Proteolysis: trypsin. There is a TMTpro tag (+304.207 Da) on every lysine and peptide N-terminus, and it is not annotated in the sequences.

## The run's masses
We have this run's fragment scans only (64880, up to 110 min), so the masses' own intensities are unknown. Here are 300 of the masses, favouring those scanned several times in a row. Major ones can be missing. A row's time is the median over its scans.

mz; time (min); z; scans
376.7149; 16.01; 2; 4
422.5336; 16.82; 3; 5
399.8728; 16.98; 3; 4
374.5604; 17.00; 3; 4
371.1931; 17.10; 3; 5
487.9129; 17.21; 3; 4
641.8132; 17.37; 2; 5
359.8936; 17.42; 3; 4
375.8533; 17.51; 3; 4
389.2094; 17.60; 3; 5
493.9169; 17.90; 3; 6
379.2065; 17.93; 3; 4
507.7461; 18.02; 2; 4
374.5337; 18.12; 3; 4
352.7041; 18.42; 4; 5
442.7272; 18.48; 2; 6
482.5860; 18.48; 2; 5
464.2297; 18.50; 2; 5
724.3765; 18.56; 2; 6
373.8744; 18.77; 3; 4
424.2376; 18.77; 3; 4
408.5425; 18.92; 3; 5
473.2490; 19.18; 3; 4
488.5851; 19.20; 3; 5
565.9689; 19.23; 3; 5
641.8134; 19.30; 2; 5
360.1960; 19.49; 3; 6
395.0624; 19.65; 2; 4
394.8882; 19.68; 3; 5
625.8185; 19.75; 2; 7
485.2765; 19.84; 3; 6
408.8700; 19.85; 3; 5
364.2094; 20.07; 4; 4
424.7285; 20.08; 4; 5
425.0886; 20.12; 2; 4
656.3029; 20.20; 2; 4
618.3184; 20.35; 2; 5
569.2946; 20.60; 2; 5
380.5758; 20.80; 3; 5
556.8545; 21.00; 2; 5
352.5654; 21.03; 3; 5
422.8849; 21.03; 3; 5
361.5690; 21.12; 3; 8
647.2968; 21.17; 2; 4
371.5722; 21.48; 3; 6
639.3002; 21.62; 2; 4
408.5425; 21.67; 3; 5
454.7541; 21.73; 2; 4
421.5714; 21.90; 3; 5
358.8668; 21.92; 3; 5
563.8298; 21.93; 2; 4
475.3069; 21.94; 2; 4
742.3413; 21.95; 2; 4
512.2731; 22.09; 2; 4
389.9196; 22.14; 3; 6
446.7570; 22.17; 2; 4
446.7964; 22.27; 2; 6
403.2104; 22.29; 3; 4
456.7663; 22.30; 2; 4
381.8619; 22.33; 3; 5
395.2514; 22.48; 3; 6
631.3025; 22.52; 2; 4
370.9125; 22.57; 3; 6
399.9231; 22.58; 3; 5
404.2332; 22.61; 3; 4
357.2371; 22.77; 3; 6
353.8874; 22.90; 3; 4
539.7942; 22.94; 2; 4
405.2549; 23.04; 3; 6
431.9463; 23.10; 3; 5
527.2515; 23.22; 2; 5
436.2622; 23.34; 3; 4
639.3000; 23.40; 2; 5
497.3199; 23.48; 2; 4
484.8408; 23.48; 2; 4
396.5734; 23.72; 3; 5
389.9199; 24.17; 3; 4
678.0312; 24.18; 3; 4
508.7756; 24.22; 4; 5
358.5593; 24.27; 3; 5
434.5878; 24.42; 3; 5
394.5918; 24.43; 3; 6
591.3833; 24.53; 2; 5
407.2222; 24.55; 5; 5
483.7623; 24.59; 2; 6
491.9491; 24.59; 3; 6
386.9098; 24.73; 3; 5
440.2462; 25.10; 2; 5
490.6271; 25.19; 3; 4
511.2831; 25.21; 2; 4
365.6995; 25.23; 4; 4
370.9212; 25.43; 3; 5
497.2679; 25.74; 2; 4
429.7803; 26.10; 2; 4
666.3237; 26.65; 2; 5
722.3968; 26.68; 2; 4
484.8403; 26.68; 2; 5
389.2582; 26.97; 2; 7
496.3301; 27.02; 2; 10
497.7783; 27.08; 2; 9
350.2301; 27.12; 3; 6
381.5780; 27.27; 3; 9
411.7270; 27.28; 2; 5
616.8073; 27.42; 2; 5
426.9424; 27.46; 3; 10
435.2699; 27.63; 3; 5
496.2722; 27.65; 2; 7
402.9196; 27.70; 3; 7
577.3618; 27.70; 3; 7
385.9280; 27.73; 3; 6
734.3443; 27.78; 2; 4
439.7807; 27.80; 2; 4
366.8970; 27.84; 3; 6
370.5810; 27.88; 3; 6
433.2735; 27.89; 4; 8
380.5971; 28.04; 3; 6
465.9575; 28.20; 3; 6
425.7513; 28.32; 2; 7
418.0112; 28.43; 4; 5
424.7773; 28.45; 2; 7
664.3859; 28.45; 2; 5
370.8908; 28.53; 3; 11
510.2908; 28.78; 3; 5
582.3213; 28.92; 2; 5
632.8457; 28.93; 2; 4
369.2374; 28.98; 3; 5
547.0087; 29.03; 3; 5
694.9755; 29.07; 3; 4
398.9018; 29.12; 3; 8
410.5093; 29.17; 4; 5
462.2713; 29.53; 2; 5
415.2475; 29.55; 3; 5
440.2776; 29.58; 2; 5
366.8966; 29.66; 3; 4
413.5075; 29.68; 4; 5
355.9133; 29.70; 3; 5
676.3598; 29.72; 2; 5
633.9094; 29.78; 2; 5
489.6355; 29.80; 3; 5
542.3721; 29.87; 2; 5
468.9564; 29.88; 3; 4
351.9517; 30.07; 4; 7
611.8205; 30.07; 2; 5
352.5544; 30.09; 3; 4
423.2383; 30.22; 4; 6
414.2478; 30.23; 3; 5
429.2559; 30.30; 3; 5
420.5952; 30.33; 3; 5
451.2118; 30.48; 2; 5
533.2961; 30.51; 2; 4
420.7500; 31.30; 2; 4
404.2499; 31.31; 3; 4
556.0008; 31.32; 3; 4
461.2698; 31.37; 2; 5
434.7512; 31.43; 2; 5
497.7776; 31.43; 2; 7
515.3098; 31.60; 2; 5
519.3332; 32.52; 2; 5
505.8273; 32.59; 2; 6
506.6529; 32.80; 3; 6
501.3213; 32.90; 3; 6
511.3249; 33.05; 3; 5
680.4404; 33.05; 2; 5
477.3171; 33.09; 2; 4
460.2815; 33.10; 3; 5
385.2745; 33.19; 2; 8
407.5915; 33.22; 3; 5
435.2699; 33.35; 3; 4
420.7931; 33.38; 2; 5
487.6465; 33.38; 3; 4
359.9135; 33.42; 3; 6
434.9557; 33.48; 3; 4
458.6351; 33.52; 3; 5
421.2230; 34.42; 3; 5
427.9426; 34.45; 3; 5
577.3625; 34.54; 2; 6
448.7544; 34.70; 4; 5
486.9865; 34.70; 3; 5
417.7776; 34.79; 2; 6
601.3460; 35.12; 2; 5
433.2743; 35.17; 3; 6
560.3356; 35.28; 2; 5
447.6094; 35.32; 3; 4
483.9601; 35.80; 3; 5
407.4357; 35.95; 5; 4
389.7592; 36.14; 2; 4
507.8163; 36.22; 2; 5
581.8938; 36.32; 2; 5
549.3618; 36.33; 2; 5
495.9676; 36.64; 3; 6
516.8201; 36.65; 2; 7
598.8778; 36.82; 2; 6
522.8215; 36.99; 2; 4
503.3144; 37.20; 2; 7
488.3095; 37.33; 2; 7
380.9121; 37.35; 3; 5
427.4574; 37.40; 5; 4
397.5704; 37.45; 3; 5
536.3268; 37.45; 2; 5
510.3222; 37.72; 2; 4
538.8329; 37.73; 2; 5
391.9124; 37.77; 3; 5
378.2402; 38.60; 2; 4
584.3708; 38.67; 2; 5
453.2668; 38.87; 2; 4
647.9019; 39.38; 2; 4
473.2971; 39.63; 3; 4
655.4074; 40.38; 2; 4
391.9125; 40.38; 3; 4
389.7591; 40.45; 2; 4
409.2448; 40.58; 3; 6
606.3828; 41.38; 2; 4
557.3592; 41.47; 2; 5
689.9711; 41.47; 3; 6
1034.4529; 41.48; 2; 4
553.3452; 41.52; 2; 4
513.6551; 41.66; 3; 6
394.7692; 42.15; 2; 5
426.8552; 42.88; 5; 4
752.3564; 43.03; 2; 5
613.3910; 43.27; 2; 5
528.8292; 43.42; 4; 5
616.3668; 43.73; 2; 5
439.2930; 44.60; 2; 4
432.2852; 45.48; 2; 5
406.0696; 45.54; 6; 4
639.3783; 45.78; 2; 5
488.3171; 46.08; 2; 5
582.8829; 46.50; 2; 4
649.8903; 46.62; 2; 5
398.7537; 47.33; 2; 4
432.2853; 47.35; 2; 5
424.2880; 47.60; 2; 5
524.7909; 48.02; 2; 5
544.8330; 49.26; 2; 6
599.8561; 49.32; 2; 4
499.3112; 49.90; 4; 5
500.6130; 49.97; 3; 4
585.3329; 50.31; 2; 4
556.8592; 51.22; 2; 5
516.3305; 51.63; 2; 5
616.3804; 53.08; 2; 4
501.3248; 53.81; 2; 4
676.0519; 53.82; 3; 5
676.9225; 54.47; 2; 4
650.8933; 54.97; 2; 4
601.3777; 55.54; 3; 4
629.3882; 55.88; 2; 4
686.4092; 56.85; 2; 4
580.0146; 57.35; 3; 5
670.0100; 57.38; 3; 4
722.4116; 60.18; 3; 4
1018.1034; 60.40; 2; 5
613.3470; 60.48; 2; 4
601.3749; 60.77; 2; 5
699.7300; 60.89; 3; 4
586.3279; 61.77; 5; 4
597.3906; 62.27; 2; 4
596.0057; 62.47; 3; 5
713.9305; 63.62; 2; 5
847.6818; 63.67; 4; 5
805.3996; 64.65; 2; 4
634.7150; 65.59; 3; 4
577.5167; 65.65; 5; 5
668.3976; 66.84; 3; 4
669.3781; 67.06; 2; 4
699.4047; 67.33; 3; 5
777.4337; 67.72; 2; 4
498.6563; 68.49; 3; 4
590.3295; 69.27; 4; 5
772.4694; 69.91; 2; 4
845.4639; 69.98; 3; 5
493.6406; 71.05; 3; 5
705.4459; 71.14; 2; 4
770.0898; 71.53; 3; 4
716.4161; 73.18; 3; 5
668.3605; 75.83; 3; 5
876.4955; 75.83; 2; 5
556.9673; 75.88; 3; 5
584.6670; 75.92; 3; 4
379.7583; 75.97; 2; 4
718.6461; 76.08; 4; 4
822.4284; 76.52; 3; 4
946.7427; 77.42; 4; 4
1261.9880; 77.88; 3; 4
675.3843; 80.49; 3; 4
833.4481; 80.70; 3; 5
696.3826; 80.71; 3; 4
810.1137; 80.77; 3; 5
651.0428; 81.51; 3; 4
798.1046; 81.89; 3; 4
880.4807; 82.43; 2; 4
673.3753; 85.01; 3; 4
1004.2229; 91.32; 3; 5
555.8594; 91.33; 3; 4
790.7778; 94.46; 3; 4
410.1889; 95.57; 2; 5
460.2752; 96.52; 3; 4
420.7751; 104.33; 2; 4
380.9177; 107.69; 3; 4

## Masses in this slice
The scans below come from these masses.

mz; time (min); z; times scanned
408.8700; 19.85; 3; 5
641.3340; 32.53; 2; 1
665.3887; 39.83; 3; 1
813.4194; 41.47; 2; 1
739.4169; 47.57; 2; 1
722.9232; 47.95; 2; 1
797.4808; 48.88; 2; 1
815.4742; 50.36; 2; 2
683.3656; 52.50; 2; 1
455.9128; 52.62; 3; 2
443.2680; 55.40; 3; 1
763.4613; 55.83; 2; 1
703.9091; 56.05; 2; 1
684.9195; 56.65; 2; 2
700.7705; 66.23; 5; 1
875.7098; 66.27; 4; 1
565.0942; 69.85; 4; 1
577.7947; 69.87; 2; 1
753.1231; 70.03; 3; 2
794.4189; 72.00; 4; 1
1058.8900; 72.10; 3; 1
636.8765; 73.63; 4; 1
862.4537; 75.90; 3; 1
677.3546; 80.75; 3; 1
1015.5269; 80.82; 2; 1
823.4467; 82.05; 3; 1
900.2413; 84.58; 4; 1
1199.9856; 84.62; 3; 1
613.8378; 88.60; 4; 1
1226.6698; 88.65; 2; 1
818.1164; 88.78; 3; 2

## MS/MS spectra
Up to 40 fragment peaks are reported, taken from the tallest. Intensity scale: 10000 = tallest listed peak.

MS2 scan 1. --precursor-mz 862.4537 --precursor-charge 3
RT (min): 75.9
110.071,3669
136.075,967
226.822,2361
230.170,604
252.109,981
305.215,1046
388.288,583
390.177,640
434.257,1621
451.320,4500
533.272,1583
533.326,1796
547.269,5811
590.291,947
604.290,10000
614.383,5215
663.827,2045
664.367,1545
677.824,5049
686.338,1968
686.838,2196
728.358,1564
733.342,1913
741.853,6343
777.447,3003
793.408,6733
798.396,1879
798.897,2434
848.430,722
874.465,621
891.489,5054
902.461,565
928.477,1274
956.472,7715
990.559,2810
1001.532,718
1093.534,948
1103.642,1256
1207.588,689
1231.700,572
Putative peptide: EVMEYHNFQLVNYYK
Posterior probability: 99%
Fragment ions:
110.07: imm(H)
136.08: imm(Y)
252.11: internal HN
305.22: cleaved tag
390.18: internal NFQ
434.26: b1
451.32: y1
533.33: b2
547.27: b6 2+
604.29: b7 2+
614.38: y2
664.37: b3
677.82: b8 2+
733.34: b9-NH3 2+
741.85: b9 2+
777.45: y3
793.41: b4
798.40: b10 2+
798.90: b10 2+ iso1
874.47: y4-NH3
891.49: y4
928.48: a5
956.47: b5
990.56: y5
1093.53: b6
1103.64: y6
1231.70: y7

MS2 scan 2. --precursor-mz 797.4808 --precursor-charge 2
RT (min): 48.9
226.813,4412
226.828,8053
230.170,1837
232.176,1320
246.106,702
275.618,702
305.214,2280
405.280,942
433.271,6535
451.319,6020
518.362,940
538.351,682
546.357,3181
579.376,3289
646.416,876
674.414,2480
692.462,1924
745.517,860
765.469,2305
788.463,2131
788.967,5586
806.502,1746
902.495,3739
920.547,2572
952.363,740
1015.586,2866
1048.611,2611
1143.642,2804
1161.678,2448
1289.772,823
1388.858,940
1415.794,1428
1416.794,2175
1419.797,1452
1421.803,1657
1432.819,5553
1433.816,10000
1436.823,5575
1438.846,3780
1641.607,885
Putative peptide: QLQNNLQK
Posterior probability: 99%
Fragment ions:
305.21: cleaved tag
405.28: a1
433.27: b1
451.32: y1
518.36: a2
546.36: b2
579.38: y2
646.42: a3
674.41: b3
692.46: y3
788.46: b4
788.97: parent-NH3 2+
806.50: y4
902.50: b5
920.55: y5
1015.59: b6
1048.61: y6
1143.64: b7
1161.68: y7

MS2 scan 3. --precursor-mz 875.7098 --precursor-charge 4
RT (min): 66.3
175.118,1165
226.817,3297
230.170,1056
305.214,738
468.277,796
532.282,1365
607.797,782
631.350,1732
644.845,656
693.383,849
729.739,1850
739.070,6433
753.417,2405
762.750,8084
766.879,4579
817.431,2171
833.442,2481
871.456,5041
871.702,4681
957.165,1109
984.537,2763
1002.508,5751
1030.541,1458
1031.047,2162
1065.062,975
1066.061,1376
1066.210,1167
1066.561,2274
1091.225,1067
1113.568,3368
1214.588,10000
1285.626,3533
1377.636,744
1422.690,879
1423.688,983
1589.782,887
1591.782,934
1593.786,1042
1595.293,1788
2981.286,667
Putative peptide: YTITFSRDEDKLHAPDNAWVQQTR
Posterior probability: 99%
Fragment ions:
175.12: y1
305.21: cleaved tag
468.28: b1
532.28: y4
607.80: y10 2+
631.35: y5
644.85: b8 2+
693.38: b12 3+
739.07: b13 3+
762.75: b14 3+
766.88: b10 2+
817.43: y6
833.44: b16 3+
871.46: b17 3+
957.17: b19 3+
984.54: y14 2+
1002.51: y8
1214.59: y10
1285.63: y11
1422.69: y12
1423.69: y12 iso1

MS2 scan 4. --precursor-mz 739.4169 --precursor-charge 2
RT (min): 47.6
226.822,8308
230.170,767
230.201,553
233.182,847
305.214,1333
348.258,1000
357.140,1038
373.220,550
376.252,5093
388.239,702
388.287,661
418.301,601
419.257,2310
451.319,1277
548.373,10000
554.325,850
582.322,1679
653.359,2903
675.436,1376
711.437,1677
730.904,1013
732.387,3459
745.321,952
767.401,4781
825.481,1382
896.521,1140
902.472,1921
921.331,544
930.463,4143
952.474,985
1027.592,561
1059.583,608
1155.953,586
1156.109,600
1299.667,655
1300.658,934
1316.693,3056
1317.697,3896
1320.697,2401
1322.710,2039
Putative peptide: NYANYPK
Posterior probability: 99%
Fragment ions:
305.21: cleaved tag
419.26: b1
451.32: y1
548.37: y2
554.33: a2
582.32: b2
653.36: b3
711.44: y3
730.90: parent-NH3 2+
767.40: b4
825.48: y4
896.52: y5
902.47: a5
930.46: b5
1059.58: y6

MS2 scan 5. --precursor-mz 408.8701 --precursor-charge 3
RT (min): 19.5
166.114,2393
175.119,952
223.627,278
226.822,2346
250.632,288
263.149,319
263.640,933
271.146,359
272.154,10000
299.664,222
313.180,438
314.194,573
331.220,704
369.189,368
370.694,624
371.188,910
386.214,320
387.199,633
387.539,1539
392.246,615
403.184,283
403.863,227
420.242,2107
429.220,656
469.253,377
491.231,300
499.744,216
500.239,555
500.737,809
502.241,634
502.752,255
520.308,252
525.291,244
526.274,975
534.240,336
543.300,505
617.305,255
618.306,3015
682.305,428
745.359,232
Putative peptide: DM[Oxidation]DPDRR
Posterior probability: 99%
Fragment ions:
166.11: y2 2+
175.12: y1
223.63: y3 2+
263.15: y4-H2O 2+
263.64: y4-NH3 2+
272.15: y4 2+
314.19: y2-NH3
331.22: y2
369.19: internal PDR
371.19: y6-CH4SO 2+
387.54: parent-CH4SO 3+
392.25: a1
403.18: y6 2+
420.24: b1
429.22: y3-NH3
525.29: y4-H2O
526.27: y4-NH3
543.30: y4
618.31: b3-CH4SO
682.31: b3

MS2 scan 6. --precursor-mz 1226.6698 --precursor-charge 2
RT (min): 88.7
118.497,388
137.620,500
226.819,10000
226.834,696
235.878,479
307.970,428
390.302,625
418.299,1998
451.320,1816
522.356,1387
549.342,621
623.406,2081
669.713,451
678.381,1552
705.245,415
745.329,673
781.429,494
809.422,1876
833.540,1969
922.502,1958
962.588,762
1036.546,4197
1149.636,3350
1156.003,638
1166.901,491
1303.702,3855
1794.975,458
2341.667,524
Putative peptide: IMEMLNIPEDEPITAK
Posterior probability: 99%
Fragment ions:
390.30: a1
418.30: b1
451.32: y1
522.36: y2
549.34: b2
623.41: y3
678.38: b3
781.43: a4
809.42: b4
833.54: y5
922.50: b5
962.59: y6
1036.55: b6
1149.64: b7
1303.70: y9

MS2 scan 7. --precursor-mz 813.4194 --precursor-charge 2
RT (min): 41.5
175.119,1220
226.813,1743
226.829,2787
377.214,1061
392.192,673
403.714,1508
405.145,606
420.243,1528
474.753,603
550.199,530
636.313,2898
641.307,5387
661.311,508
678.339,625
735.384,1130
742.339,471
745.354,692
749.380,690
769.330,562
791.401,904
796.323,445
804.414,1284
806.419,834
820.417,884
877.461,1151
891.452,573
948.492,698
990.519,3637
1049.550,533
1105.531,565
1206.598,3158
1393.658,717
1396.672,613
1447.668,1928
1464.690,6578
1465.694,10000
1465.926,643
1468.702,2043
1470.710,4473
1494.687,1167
Putative peptide: DTDVAAATAETTR
Posterior probability: 99%
Fragment ions:
175.12: y1
377.21: y3
420.24: b1
636.31: b3
661.31: y6-NH3
678.34: y6
735.38: b4
749.38: y7
804.41: parent-H2O 2+
806.42: b5
820.42: y8
877.46: b6
891.45: y9
948.49: b7
990.52: y10
1049.55: b8
1105.53: y11
1206.60: y12

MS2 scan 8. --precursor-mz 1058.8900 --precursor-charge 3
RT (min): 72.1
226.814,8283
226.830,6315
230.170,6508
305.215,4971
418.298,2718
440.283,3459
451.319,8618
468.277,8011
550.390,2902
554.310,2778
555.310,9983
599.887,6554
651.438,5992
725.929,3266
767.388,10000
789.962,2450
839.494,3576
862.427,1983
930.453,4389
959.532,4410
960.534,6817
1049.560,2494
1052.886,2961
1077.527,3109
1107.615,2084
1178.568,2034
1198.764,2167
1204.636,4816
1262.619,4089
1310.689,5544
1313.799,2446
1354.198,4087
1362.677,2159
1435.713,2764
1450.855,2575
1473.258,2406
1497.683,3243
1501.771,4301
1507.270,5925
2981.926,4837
Putative peptide: YSPDYFTFGDVQHDKDTVK
Posterior probability: 99%
Fragment ions:
305.22: cleaved tag
440.28: a1
451.32: y1
468.28: b1
550.39: y2
555.31: b2
599.89: y5 2+
651.44: y3
725.93: y7 2+
767.39: b4
789.96: y8 2+
839.49: y9 2+
930.45: b5
1052.89: parent-H2O 3+
1077.53: b6
1178.57: b7
1198.76: y5
1204.64: y15 2+
1262.62: b16 2+
1310.69: y17 2+
1313.80: y6
1354.20: y18 2+
1362.68: b18 2+
1450.86: y7
1497.68: b10

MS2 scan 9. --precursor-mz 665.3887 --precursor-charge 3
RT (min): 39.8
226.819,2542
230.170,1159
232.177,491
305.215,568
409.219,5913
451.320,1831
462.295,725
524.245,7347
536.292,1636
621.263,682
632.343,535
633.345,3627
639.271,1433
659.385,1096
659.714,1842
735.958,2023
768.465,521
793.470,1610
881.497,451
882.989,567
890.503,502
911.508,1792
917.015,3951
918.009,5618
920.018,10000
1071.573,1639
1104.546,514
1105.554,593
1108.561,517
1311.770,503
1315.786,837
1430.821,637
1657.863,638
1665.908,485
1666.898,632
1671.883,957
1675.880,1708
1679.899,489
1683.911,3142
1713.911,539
Putative peptide: AKDKN[Deamidated]DSFR
Posterior probability: 98%
Fragment ions:
305.22: cleaved tag
409.22: y3
462.30: b3 2+
524.25: y4
536.29: y6 2+
621.26: y5-H2O
639.27: y5
659.39: parent-H2O 3+
659.71: parent-NH3 3+
735.96: b5 2+
793.47: b6 2+
1071.57: y6

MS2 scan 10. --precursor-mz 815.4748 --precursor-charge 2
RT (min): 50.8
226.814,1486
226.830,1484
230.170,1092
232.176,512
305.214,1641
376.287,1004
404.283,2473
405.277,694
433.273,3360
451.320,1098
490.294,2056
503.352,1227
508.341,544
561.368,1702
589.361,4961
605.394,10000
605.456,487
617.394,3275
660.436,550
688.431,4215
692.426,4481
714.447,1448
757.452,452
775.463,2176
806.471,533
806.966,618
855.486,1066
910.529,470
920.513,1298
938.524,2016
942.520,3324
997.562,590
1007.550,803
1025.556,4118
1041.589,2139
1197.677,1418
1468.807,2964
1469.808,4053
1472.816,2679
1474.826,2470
Putative peptide: QGVVSYSPGK
Posterior probability: 99%
Fragment ions:
305.21: cleaved tag
405.28: a1
433.27: b1
451.32: y1
490.29: b2
508.34: y2
561.37: a3
589.36: b3
605.39: y3
660.44: a4
688.43: b4
692.43: y4
757.45: b5-H2O
775.46: b5
806.47: parent-H2O 2+
806.97: parent-NH3 2+
855.49: y5
910.53: a6
920.51: b6-H2O
938.52: b6
942.52: y6
997.56: a7
1007.55: b7-H2O
1025.56: b7
1041.59: y7
1197.68: y9

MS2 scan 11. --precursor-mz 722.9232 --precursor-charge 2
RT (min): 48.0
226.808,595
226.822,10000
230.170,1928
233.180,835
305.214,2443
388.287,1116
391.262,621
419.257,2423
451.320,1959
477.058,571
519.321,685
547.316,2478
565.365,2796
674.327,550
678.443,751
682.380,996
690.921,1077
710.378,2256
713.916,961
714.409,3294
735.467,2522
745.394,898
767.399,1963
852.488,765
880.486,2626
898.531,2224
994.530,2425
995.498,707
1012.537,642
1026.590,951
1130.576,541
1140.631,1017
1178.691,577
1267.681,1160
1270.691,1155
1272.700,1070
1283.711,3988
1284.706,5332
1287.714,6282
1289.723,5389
Putative peptide: NQYGLNK
Posterior probability: 99%
Fragment ions:
305.21: cleaved tag
391.26: a1
419.26: b1
451.32: y1
519.32: a2
547.32: b2
565.37: y2
678.44: y3
682.38: a3
710.38: b3
713.92: parent-H2O 2+
714.41: parent-NH3 2+
735.47: y4
767.40: b4
852.49: a5
880.49: b5
898.53: y5
994.53: b6
1026.59: y6

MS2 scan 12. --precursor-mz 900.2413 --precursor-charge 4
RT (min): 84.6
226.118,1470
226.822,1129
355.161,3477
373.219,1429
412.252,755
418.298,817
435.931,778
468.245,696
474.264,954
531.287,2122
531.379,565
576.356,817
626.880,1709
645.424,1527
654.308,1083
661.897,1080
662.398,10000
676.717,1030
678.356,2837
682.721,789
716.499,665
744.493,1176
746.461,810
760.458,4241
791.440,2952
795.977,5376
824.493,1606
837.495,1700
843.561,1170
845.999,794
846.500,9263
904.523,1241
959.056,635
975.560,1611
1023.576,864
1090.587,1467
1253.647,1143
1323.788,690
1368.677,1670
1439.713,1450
Putative peptide: AGGKTQTAPVATPQELADYDAIIFGTPTR
Posterior probability: 99%
Fragment ions:
226.12: internal PQ
355.16: internal PQE
373.22: y3
468.25: internal PQEL
474.26: y4
531.29: y5
576.36: b6 2+
626.88: b7 2+
654.31: internal PQELAD
662.40: b8 2+
678.36: y6
760.46: b10 2+
791.44: y7
795.98: b11 2+
837.50: b12-H2O 2+
846.50: b12 2+
904.52: y8
959.06: b14 2+
975.56: y9
1023.58: b15 2+
1090.59: y10
1253.65: y11
1323.79: b8
1368.68: y12
1439.71: y13

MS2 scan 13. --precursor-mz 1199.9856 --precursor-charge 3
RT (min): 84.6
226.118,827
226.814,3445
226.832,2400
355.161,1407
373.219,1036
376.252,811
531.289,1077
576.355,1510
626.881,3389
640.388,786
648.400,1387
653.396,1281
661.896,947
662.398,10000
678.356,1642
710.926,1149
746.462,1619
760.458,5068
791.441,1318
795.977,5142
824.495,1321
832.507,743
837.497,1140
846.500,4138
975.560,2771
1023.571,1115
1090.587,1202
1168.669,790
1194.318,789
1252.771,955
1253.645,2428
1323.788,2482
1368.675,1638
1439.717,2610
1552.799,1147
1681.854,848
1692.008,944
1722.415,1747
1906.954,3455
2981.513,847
The same neutral mass as scan 12, at another charge and at about the same time. Recurring here: scan 12's y5, y6, y7, y9, y10, y11, y12 and y13.
Putative peptide: AGGKTQTAPVATPQELADYDAIIFGTPTR
Posterior probability: 99%
Fragment ions:
226.12: internal PQ
355.16: internal PQE
373.22: y3
376.25: b1
531.29: y5
576.36: b6 2+
626.88: b7 2+
648.40: internal GGKT
653.40: b8-H2O 2+
662.40: b8 2+
678.36: y6
710.93: b9 2+
760.46: b10 2+
791.44: y7
795.98: b11 2+
837.50: b12-H2O 2+
846.50: b12 2+
975.56: y9
1023.57: b15 2+
1090.59: y10
1194.32: parent-NH3 3+
1253.65: y11
1323.79: b8
1368.68: y12
1439.72: y13
1552.80: y14
1681.85: y15
1692.01: b12
1906.95: y17

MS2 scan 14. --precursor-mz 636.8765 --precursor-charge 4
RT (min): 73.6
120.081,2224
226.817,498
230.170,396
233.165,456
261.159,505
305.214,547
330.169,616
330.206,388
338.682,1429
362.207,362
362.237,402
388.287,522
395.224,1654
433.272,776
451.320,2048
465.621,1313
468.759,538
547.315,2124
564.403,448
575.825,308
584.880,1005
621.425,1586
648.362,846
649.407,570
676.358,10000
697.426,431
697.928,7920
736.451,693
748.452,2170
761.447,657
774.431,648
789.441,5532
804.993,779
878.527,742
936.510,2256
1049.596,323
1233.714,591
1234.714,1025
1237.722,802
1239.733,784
Putative peptide: GANEIFLTPEKDGLK
Posterior probability: 99%
Fragment ions:
120.08: imm(F)
233.17: internal IF-CO
261.16: internal IF
305.21: cleaved tag
362.21: internal FLT
362.24: b1
433.27: b2
451.32: y1
465.62: y7 3+
547.32: b3
564.40: y2
584.88: y5 2+
621.43: y3
648.36: a4
649.41: y6 2+
676.36: b4
697.93: y7 2+
736.45: y4
748.45: y8 2+
761.45: a5
774.43: internal PEKD
789.44: b5
804.99: y9 2+
878.53: y10 2+
936.51: b6
1049.60: b7

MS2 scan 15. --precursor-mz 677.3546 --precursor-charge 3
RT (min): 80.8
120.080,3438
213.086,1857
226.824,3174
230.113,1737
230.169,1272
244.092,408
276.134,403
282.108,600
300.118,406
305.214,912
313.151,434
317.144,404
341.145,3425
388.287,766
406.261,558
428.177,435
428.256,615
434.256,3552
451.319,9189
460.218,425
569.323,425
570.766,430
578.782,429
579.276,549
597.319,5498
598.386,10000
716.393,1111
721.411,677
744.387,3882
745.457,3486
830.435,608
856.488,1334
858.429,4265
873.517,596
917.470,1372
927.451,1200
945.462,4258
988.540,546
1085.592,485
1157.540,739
Putative peptide: EYFNSPDQFFK
Posterior probability: 99%
Fragment ions:
120.08: imm(F)
213.09: internal PD
244.09: internal DQ
276.13: internal QF
282.11: internal SPD-H2O
300.12: internal SPD
305.21: cleaved tag
341.15: internal PDQ
406.26: a1
428.18: internal SPDQ
434.26: b1
451.32: y1
569.32: a2
597.32: b2
598.39: y2
716.39: a3
744.39: b3
745.46: y3
830.44: a4
856.49: y4-NH3
858.43: b4
873.52: y4
917.47: a5
927.45: b5-H2O
945.46: b5
988.54: y5
1085.59: y6
1157.54: b7

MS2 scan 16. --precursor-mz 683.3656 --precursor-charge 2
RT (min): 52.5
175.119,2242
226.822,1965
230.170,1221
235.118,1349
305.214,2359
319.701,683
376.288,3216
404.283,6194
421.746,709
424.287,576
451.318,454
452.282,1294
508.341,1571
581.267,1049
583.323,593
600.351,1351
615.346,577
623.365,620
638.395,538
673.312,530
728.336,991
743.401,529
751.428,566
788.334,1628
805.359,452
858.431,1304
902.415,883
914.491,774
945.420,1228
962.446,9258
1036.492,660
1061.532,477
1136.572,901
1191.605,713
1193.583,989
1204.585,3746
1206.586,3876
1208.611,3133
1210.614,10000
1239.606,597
Putative peptide: VPHFGYADR
Posterior probability: 99%
Fragment ions:
175.12: y1
305.21: cleaved tag
376.29: a1
404.28: b1
421.75: b5 2+
581.27: y5
638.40: b3
673.31: internal PHFGYA
728.34: y6
945.42: y8-NH3
962.45: y8
1191.61: b8

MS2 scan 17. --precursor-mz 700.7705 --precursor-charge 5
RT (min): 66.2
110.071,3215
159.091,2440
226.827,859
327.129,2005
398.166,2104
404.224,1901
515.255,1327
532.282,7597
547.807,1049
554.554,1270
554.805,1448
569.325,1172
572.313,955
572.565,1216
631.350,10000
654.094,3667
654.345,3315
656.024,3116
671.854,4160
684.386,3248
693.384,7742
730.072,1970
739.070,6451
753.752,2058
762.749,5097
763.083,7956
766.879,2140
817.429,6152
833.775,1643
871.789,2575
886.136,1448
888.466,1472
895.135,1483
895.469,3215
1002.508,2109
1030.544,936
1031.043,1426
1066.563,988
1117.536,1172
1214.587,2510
Same neutral mass as scan 3, in a different charge state and at about the same time. Recurring here: that scan's b12 3+, b13 3+, b14 3+, y4, y5, y6, y8 and y10.
Putative peptide: YTITFSRDEDKLHAPDNAWVQQTR
Posterior probability: 99%
Fragment ions:
110.07: imm(H)
159.09: imm(W)
327.13: internal PDN
398.17: internal APDN
404.22: y3
515.26: y4-NH3
532.28: y4
569.33: b2
631.35: y5
693.38: b12 3+
739.07: b13 3+
762.75: b14 3+
763.08: b14 3+ iso1
766.88: b10 2+
817.43: y6
888.47: y7
895.14: b18 3+
895.47: b18 3+ iso1
1002.51: y8
1117.54: y9
1214.59: y10

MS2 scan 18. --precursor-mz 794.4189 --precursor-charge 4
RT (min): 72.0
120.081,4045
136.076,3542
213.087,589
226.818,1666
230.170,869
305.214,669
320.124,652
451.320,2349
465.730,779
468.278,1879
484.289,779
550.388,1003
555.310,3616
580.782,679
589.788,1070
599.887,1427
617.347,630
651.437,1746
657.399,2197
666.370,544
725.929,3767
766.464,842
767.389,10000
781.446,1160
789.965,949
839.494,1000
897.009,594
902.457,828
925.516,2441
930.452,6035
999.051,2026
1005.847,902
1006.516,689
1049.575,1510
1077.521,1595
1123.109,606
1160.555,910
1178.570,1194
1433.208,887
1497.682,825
The same neutral mass as scan 8, in a different charge state and at about the same time. The peaks in common include scan 8's b10, y1, y2, y3, y5 2+, y7 2+, y8 2+ and y9 2+.
Putative peptide: YSPDYFTFGDVQHDKDTVK
Posterior probability: 99%
Fragment ions:
120.08: imm(F)
136.08: imm(Y)
213.09: internal PD
305.21: cleaved tag
320.12: internal FGD
451.32: y1
468.28: b1
484.29: y7 3+
550.39: y2
555.31: b2
599.89: y5 2+
617.35: y11 3+
651.44: y3
657.40: y6 2+
666.37: y12 3+
725.93: y7 2+
766.46: y4
767.39: b4
781.45: y8-NH3 2+
789.97: y8 2+
839.49: y9 2+
897.01: y10 2+
902.46: a5
925.52: y11 2+
930.45: b5
999.05: y12 2+
1049.58: y13 2+
1077.52: b6
1123.11: y14 2+
1160.56: b7-H2O
1178.57: b7
1497.68: b10

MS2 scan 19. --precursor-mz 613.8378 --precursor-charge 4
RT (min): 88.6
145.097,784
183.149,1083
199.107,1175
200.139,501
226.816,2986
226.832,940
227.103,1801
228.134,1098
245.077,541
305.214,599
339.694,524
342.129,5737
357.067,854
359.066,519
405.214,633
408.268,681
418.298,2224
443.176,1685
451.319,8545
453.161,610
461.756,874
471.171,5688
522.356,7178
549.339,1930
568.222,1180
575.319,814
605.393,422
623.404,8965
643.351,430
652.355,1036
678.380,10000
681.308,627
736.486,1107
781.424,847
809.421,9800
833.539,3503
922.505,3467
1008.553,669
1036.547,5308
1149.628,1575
Same neutral mass as scan 6, in a different charge state and at about the same time. The peaks in common include scan 6's b4, b5, b6, b7, y1, y2, y3 and y5.
Putative peptide: IMEMLNIPEDEPITAK
Posterior probability: 99%
Fragment ions:
199.11: internal PE-CO
200.14: internal LN-CO
227.10: internal PE
228.13: internal LN
245.08: internal ED
305.21: cleaved tag
342.13: internal PED
408.27: y5-H2O 2+
418.30: b1
451.32: y1
471.17: internal PEDE
522.36: y2
549.34: b2
568.22: internal PEDEP
605.39: y3-H2O
623.40: y3
643.35: y9-H2O 2+
652.36: y9 2+
678.38: b3
681.31: internal PEDEPI
736.49: y4
781.42: a4
809.42: b4
833.54: y5
922.51: b5
1008.55: a6
1036.55: b6
1149.63: b7

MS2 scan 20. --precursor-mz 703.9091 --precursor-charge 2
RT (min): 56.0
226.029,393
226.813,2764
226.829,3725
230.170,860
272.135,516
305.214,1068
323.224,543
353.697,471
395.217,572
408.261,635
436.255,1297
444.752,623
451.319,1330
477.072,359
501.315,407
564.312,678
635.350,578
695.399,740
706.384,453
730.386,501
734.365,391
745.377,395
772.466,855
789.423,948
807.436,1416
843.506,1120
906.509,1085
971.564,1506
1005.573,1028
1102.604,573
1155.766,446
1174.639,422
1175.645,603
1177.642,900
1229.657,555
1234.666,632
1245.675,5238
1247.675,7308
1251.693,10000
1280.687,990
Putative peptide: MQAATVVINR
Posterior probability: 99%
Fragment ions:
272.14: y2-NH3
305.21: cleaved tag
408.26: a1
436.26: b1
501.32: y4
564.31: b2
635.35: b3
695.40: parent-NH3 2+
706.38: b4
772.47: y7
789.42: b5-H2O
807.44: b5
843.51: y8
906.51: b6
971.56: y9
1005.57: b7

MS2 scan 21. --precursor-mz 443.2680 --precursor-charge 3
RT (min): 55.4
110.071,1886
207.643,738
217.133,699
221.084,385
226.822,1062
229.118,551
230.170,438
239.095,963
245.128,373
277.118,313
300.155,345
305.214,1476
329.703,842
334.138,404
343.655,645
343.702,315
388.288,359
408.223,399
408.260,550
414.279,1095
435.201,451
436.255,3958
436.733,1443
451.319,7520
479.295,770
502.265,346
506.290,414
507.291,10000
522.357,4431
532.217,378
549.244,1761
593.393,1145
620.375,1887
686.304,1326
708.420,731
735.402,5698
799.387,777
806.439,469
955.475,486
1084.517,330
Putative peptide: MAIDAAK
Posterior probability: 99%
Fragment ions:
229.12: internal ID
300.16: internal AID
305.21: cleaved tag
408.26: a1
436.26: b1
451.32: y1
479.30: a2
507.29: b2
522.36: y2
593.39: y3
620.38: b3
708.42: y4
735.40: b4
806.44: b5
Likely also present: HPFEGVLHNMER, charge 4, m/z 443.23; its peaks: y3 435.20, y4 549.24, y5 686.30, y6 799.39, y8 955.48, y9 1084.52

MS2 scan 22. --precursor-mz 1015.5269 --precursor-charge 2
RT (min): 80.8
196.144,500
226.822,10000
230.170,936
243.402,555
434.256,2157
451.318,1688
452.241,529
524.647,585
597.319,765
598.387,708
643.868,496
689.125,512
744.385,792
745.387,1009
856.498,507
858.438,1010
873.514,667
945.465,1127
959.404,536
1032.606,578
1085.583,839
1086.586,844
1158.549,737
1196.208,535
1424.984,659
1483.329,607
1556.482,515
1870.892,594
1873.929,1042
The same neutral mass as scan 15, in a different charge state and at about the same time. Shared peaks include that scan's b2, b3, b4, b5, y1, y2, y4 and y6.
Putative peptide: EYFNSPDQFFK
Posterior probability: 99%
Fragment ions:
434.26: b1
451.32: y1
597.32: b2
598.39: y2
744.39: b3
856.50: y4-NH3
858.44: b4
873.51: y4
945.47: b5
1085.58: y6
1086.59: y6 iso1

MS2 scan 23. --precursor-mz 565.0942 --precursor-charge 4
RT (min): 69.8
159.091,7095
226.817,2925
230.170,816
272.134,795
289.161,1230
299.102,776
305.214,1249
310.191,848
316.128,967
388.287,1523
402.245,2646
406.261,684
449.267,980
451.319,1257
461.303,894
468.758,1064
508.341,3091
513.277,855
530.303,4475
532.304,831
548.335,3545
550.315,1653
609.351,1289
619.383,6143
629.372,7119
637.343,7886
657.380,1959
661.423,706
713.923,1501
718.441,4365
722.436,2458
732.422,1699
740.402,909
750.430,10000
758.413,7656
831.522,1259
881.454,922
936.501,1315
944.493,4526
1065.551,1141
Putative peptide: GSVAVLIKDEEGK
Posterior probability: 99%
Fragment ions:
305.21: cleaved tag
310.19: y3-H2O 2+
449.27: b2
451.32: y1
508.34: y2
548.34: b3
657.38: y6 2+
661.42: internal IKD
713.92: y7 2+
718.44: b5
831.52: b6
881.45: y5

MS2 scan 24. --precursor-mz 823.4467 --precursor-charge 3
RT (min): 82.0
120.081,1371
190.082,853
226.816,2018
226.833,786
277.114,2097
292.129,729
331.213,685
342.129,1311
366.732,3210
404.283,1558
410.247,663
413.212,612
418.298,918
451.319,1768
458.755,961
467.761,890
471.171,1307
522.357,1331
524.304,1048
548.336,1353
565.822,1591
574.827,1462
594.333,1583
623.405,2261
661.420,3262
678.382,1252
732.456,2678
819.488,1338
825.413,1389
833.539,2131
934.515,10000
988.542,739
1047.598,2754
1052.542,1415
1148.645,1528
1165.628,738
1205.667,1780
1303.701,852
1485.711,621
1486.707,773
Against scan 6, the neutral mass is about 15.99 Da heavier. Recurring here: scan 6's b1, b3, y1, y2, y3, y5 and y9. Shifted by that mass: scan 6's b4 to 825.41, b6 to 1052.54, b7 to 1165.63.
Putative peptide: IMEM[Oxidation]LNIPEDEPITAK
Posterior probability: 98%
Fragment ions:
342.13: internal PED
418.30: b1
451.32: y1
471.17: internal PEDE
522.36: y2
623.41: y3
678.38: b3
825.41: b4
833.54: y5
988.54: b6-CH4SO
1052.54: b6
1165.63: b7
1303.70: y9

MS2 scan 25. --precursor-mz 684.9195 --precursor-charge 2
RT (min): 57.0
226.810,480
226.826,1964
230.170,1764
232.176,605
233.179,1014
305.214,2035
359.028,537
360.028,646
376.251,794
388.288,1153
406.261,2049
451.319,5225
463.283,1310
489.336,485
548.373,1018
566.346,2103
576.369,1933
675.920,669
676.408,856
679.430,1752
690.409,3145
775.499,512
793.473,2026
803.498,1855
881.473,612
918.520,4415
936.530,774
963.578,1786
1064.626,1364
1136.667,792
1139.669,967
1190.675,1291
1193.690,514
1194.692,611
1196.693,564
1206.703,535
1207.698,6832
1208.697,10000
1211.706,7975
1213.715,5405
Putative peptide: TGLNLDK
Posterior probability: 95%
Fragment ions:
305.21: cleaved tag
406.26: b1
451.32: y1
463.28: b2
548.37: a3
566.35: y2
576.37: b3
675.92: parent-H2O 2+
676.41: parent-NH3 2+
679.43: y3
690.41: b4
775.50: a5
793.47: y4
803.50: b5
918.52: b6
963.58: y6

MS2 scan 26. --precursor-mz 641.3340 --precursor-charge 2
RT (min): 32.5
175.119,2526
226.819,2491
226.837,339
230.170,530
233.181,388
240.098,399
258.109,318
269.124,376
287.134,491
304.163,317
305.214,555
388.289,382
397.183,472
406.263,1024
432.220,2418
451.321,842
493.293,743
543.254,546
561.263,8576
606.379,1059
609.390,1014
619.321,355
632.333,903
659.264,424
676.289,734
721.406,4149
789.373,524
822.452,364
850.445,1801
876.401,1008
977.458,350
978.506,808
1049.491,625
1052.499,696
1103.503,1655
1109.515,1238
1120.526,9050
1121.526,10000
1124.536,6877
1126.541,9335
Putative peptide: TSLDEQER
Posterior probability: 99%
Fragment ions:
175.12: y1
287.13: y2-NH3
304.16: y2
305.21: cleaved tag
406.26: b1
432.22: y3
493.29: b2
543.25: y4-H2O
561.26: y4
606.38: b3
632.33: parent-H2O 2+
659.26: y5-NH3
676.29: y5
721.41: b4
789.37: y6
822.45: a5
850.45: b5
876.40: y7
978.51: b6

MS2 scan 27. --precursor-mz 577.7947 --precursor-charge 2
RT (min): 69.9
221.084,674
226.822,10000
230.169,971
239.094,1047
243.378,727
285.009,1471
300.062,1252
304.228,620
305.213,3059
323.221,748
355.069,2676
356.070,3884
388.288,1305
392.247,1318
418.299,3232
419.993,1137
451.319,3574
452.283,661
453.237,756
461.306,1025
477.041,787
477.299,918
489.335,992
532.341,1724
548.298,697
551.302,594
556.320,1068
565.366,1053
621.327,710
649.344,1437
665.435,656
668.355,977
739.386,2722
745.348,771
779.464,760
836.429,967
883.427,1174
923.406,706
Putative peptide: not identified

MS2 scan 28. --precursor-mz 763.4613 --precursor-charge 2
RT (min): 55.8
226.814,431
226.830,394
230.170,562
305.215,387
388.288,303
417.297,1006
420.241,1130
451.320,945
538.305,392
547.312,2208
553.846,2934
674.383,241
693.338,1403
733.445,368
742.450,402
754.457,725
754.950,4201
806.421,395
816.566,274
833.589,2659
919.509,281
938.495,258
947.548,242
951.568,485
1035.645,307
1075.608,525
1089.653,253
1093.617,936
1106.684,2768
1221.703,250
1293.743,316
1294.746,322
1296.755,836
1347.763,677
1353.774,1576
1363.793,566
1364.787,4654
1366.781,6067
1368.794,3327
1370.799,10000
Putative peptide: DASDLLRK
Posterior probability: 99%
Fragment ions:
305.22: cleaved tag
417.30: y4 2+
420.24: b1
451.32: y1
538.31: b7 2+
553.85: y7 2+
693.34: b4
754.46: parent-H2O 2+
754.95: parent-NH3 2+
806.42: b5
816.57: y4-NH3
833.59: y4
919.51: b6
1035.65: y6
1075.61: b7
1089.65: y7-NH3
1106.68: y7

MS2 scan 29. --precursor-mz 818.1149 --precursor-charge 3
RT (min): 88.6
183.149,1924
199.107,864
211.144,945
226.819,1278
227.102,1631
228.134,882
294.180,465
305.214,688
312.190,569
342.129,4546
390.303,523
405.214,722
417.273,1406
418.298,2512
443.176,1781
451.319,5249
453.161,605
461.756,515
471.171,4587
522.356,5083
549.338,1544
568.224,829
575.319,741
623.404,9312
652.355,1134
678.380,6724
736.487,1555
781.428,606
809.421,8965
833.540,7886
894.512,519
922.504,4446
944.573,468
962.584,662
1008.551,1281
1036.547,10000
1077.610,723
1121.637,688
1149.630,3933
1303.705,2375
The same neutral mass as scan 19, in a different charge state and at about the same time. Shared peaks include scan 19's b6, b7, y1, y2, y3, y4, y5 and y9 2+.
Putative peptide: IMEMLNIPEDEPITAK
Posterior probability: 99%
Fragment ions:
183.15: internal IP-CO
199.11: internal PE-CO
211.14: internal IP
227.10: internal PE
228.13: internal LN
294.18: internal PIT-H2O
305.21: cleaved tag
312.19: internal PIT
342.13: internal PED
390.30: a1
417.27: y5 2+
418.30: b1
451.32: y1
471.17: internal PEDE
522.36: y2
549.34: b2
568.22: internal PEDEP
623.40: y3
652.36: y9 2+
678.38: b3
736.49: y4
781.43: a4
809.42: b4
833.54: y5
894.51: a5
922.50: b5
944.57: y6-H2O
962.58: y6
1008.55: a6
1036.55: b6
1077.61: y7
1121.64: a7
1149.63: b7
1303.71: y9

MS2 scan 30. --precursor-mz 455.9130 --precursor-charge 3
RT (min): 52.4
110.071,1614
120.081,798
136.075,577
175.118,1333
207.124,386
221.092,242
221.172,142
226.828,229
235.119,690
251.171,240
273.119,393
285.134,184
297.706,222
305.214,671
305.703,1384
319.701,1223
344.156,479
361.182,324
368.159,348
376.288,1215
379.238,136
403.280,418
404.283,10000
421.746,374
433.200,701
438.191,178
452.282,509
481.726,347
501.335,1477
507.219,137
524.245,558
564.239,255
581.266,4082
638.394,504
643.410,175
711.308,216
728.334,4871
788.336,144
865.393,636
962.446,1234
The same neutral mass as scan 16, in a different charge state and at about the same time. Recurring here: that scan's b1, b3, b5 2+, y1, y5, y6 and y8.
Putative peptide: VPHFGYADR
Posterior probability: 99%
Fragment ions:
110.07: imm(H)
120.08: imm(F)
136.08: imm(Y)
175.12: y1
207.12: internal PH-CO
221.09: internal GY
235.12: internal PH
273.12: y2-NH3
285.13: internal HF
305.21: cleaved tag
319.70: b3 2+
344.16: y3-NH3
361.18: y3
368.16: internal FGY
376.29: a1
404.28: b1
421.75: b5 2+
433.20: y7 2+
481.73: y8 2+
501.34: b2
507.22: y4-NH3
524.25: y4
564.24: y5-NH3
581.27: y5
638.39: b3
711.31: y6-NH3
728.33: y6
865.39: y7
962.45: y8

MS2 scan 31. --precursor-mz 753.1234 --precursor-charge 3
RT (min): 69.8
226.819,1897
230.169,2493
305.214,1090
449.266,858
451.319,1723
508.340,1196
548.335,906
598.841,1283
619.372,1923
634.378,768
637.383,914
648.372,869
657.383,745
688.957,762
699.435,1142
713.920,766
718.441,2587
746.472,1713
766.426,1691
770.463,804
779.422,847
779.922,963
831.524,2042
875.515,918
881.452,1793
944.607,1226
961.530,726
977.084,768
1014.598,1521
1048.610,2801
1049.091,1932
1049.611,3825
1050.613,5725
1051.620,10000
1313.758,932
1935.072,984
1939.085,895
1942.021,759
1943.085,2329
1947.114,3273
The same neutral mass as scan 23, at another charge and at about the same time. The peaks in common include scan 23's b3, b5, b6, y1, y2, y5, y6 2+ and y7 2+.
Putative peptide: GSVAVLIKDEEGK
Posterior probability: 99%
Fragment ions:
305.21: cleaved tag
449.27: b2
451.32: y1
508.34: y2
548.34: b3
619.37: b4
637.38: y3
648.37: y6-H2O 2+
657.38: y6 2+
688.96: b8 2+
713.92: y7 2+
718.44: b5
746.47: b9 2+
766.43: y4
770.46: y8 2+
831.52: b6
875.52: b11 2+
881.45: y5
944.61: b7
1313.76: y6

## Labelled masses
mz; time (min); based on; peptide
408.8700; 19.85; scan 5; DM[Oxidation]DPDRR
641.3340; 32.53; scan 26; TSLDEQER
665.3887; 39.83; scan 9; AKDKN[Deamidated]DSFR
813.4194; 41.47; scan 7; DTDVAAATAETTR
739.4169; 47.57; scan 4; NYANYPK
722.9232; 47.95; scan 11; NQYGLNK
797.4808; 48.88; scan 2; QLQNNLQK
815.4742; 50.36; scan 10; QGVVSYSPGK
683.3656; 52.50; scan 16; VPHFGYADR
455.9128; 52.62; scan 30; VPHFGYADR
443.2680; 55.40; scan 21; MAIDAAK
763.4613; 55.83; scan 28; DASDLLRK
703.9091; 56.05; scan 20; MQAATVVINR
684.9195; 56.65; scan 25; TGLNLDK
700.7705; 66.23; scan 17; YTITFSRDEDKLHAPDNAWVQQTR
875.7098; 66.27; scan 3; YTITFSRDEDKLHAPDNAWVQQTR
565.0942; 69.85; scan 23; GSVAVLIKDEEGK
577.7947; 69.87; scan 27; no label
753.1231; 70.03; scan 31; GSVAVLIKDEEGK
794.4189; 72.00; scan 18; YSPDYFTFGDVQHDKDTVK
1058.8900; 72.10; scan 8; YSPDYFTFGDVQHDKDTVK
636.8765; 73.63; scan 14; GANEIFLTPEKDGLK
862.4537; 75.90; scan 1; EVMEYHNFQLVNYYK
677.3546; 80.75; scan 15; EYFNSPDQFFK
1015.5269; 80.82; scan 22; EYFNSPDQFFK
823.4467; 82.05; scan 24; IMEM[Oxidation]LNIPEDEPITAK
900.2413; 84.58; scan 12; AGGKTQTAPVATPQELADYDAIIFGTPTR
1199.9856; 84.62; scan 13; AGGKTQTAPVATPQELADYDAIIFGTPTR
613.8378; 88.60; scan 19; IMEMLNIPEDEPITAK
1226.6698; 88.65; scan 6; IMEMLNIPEDEPITAK
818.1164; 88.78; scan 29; IMEMLNIPEDEPITAK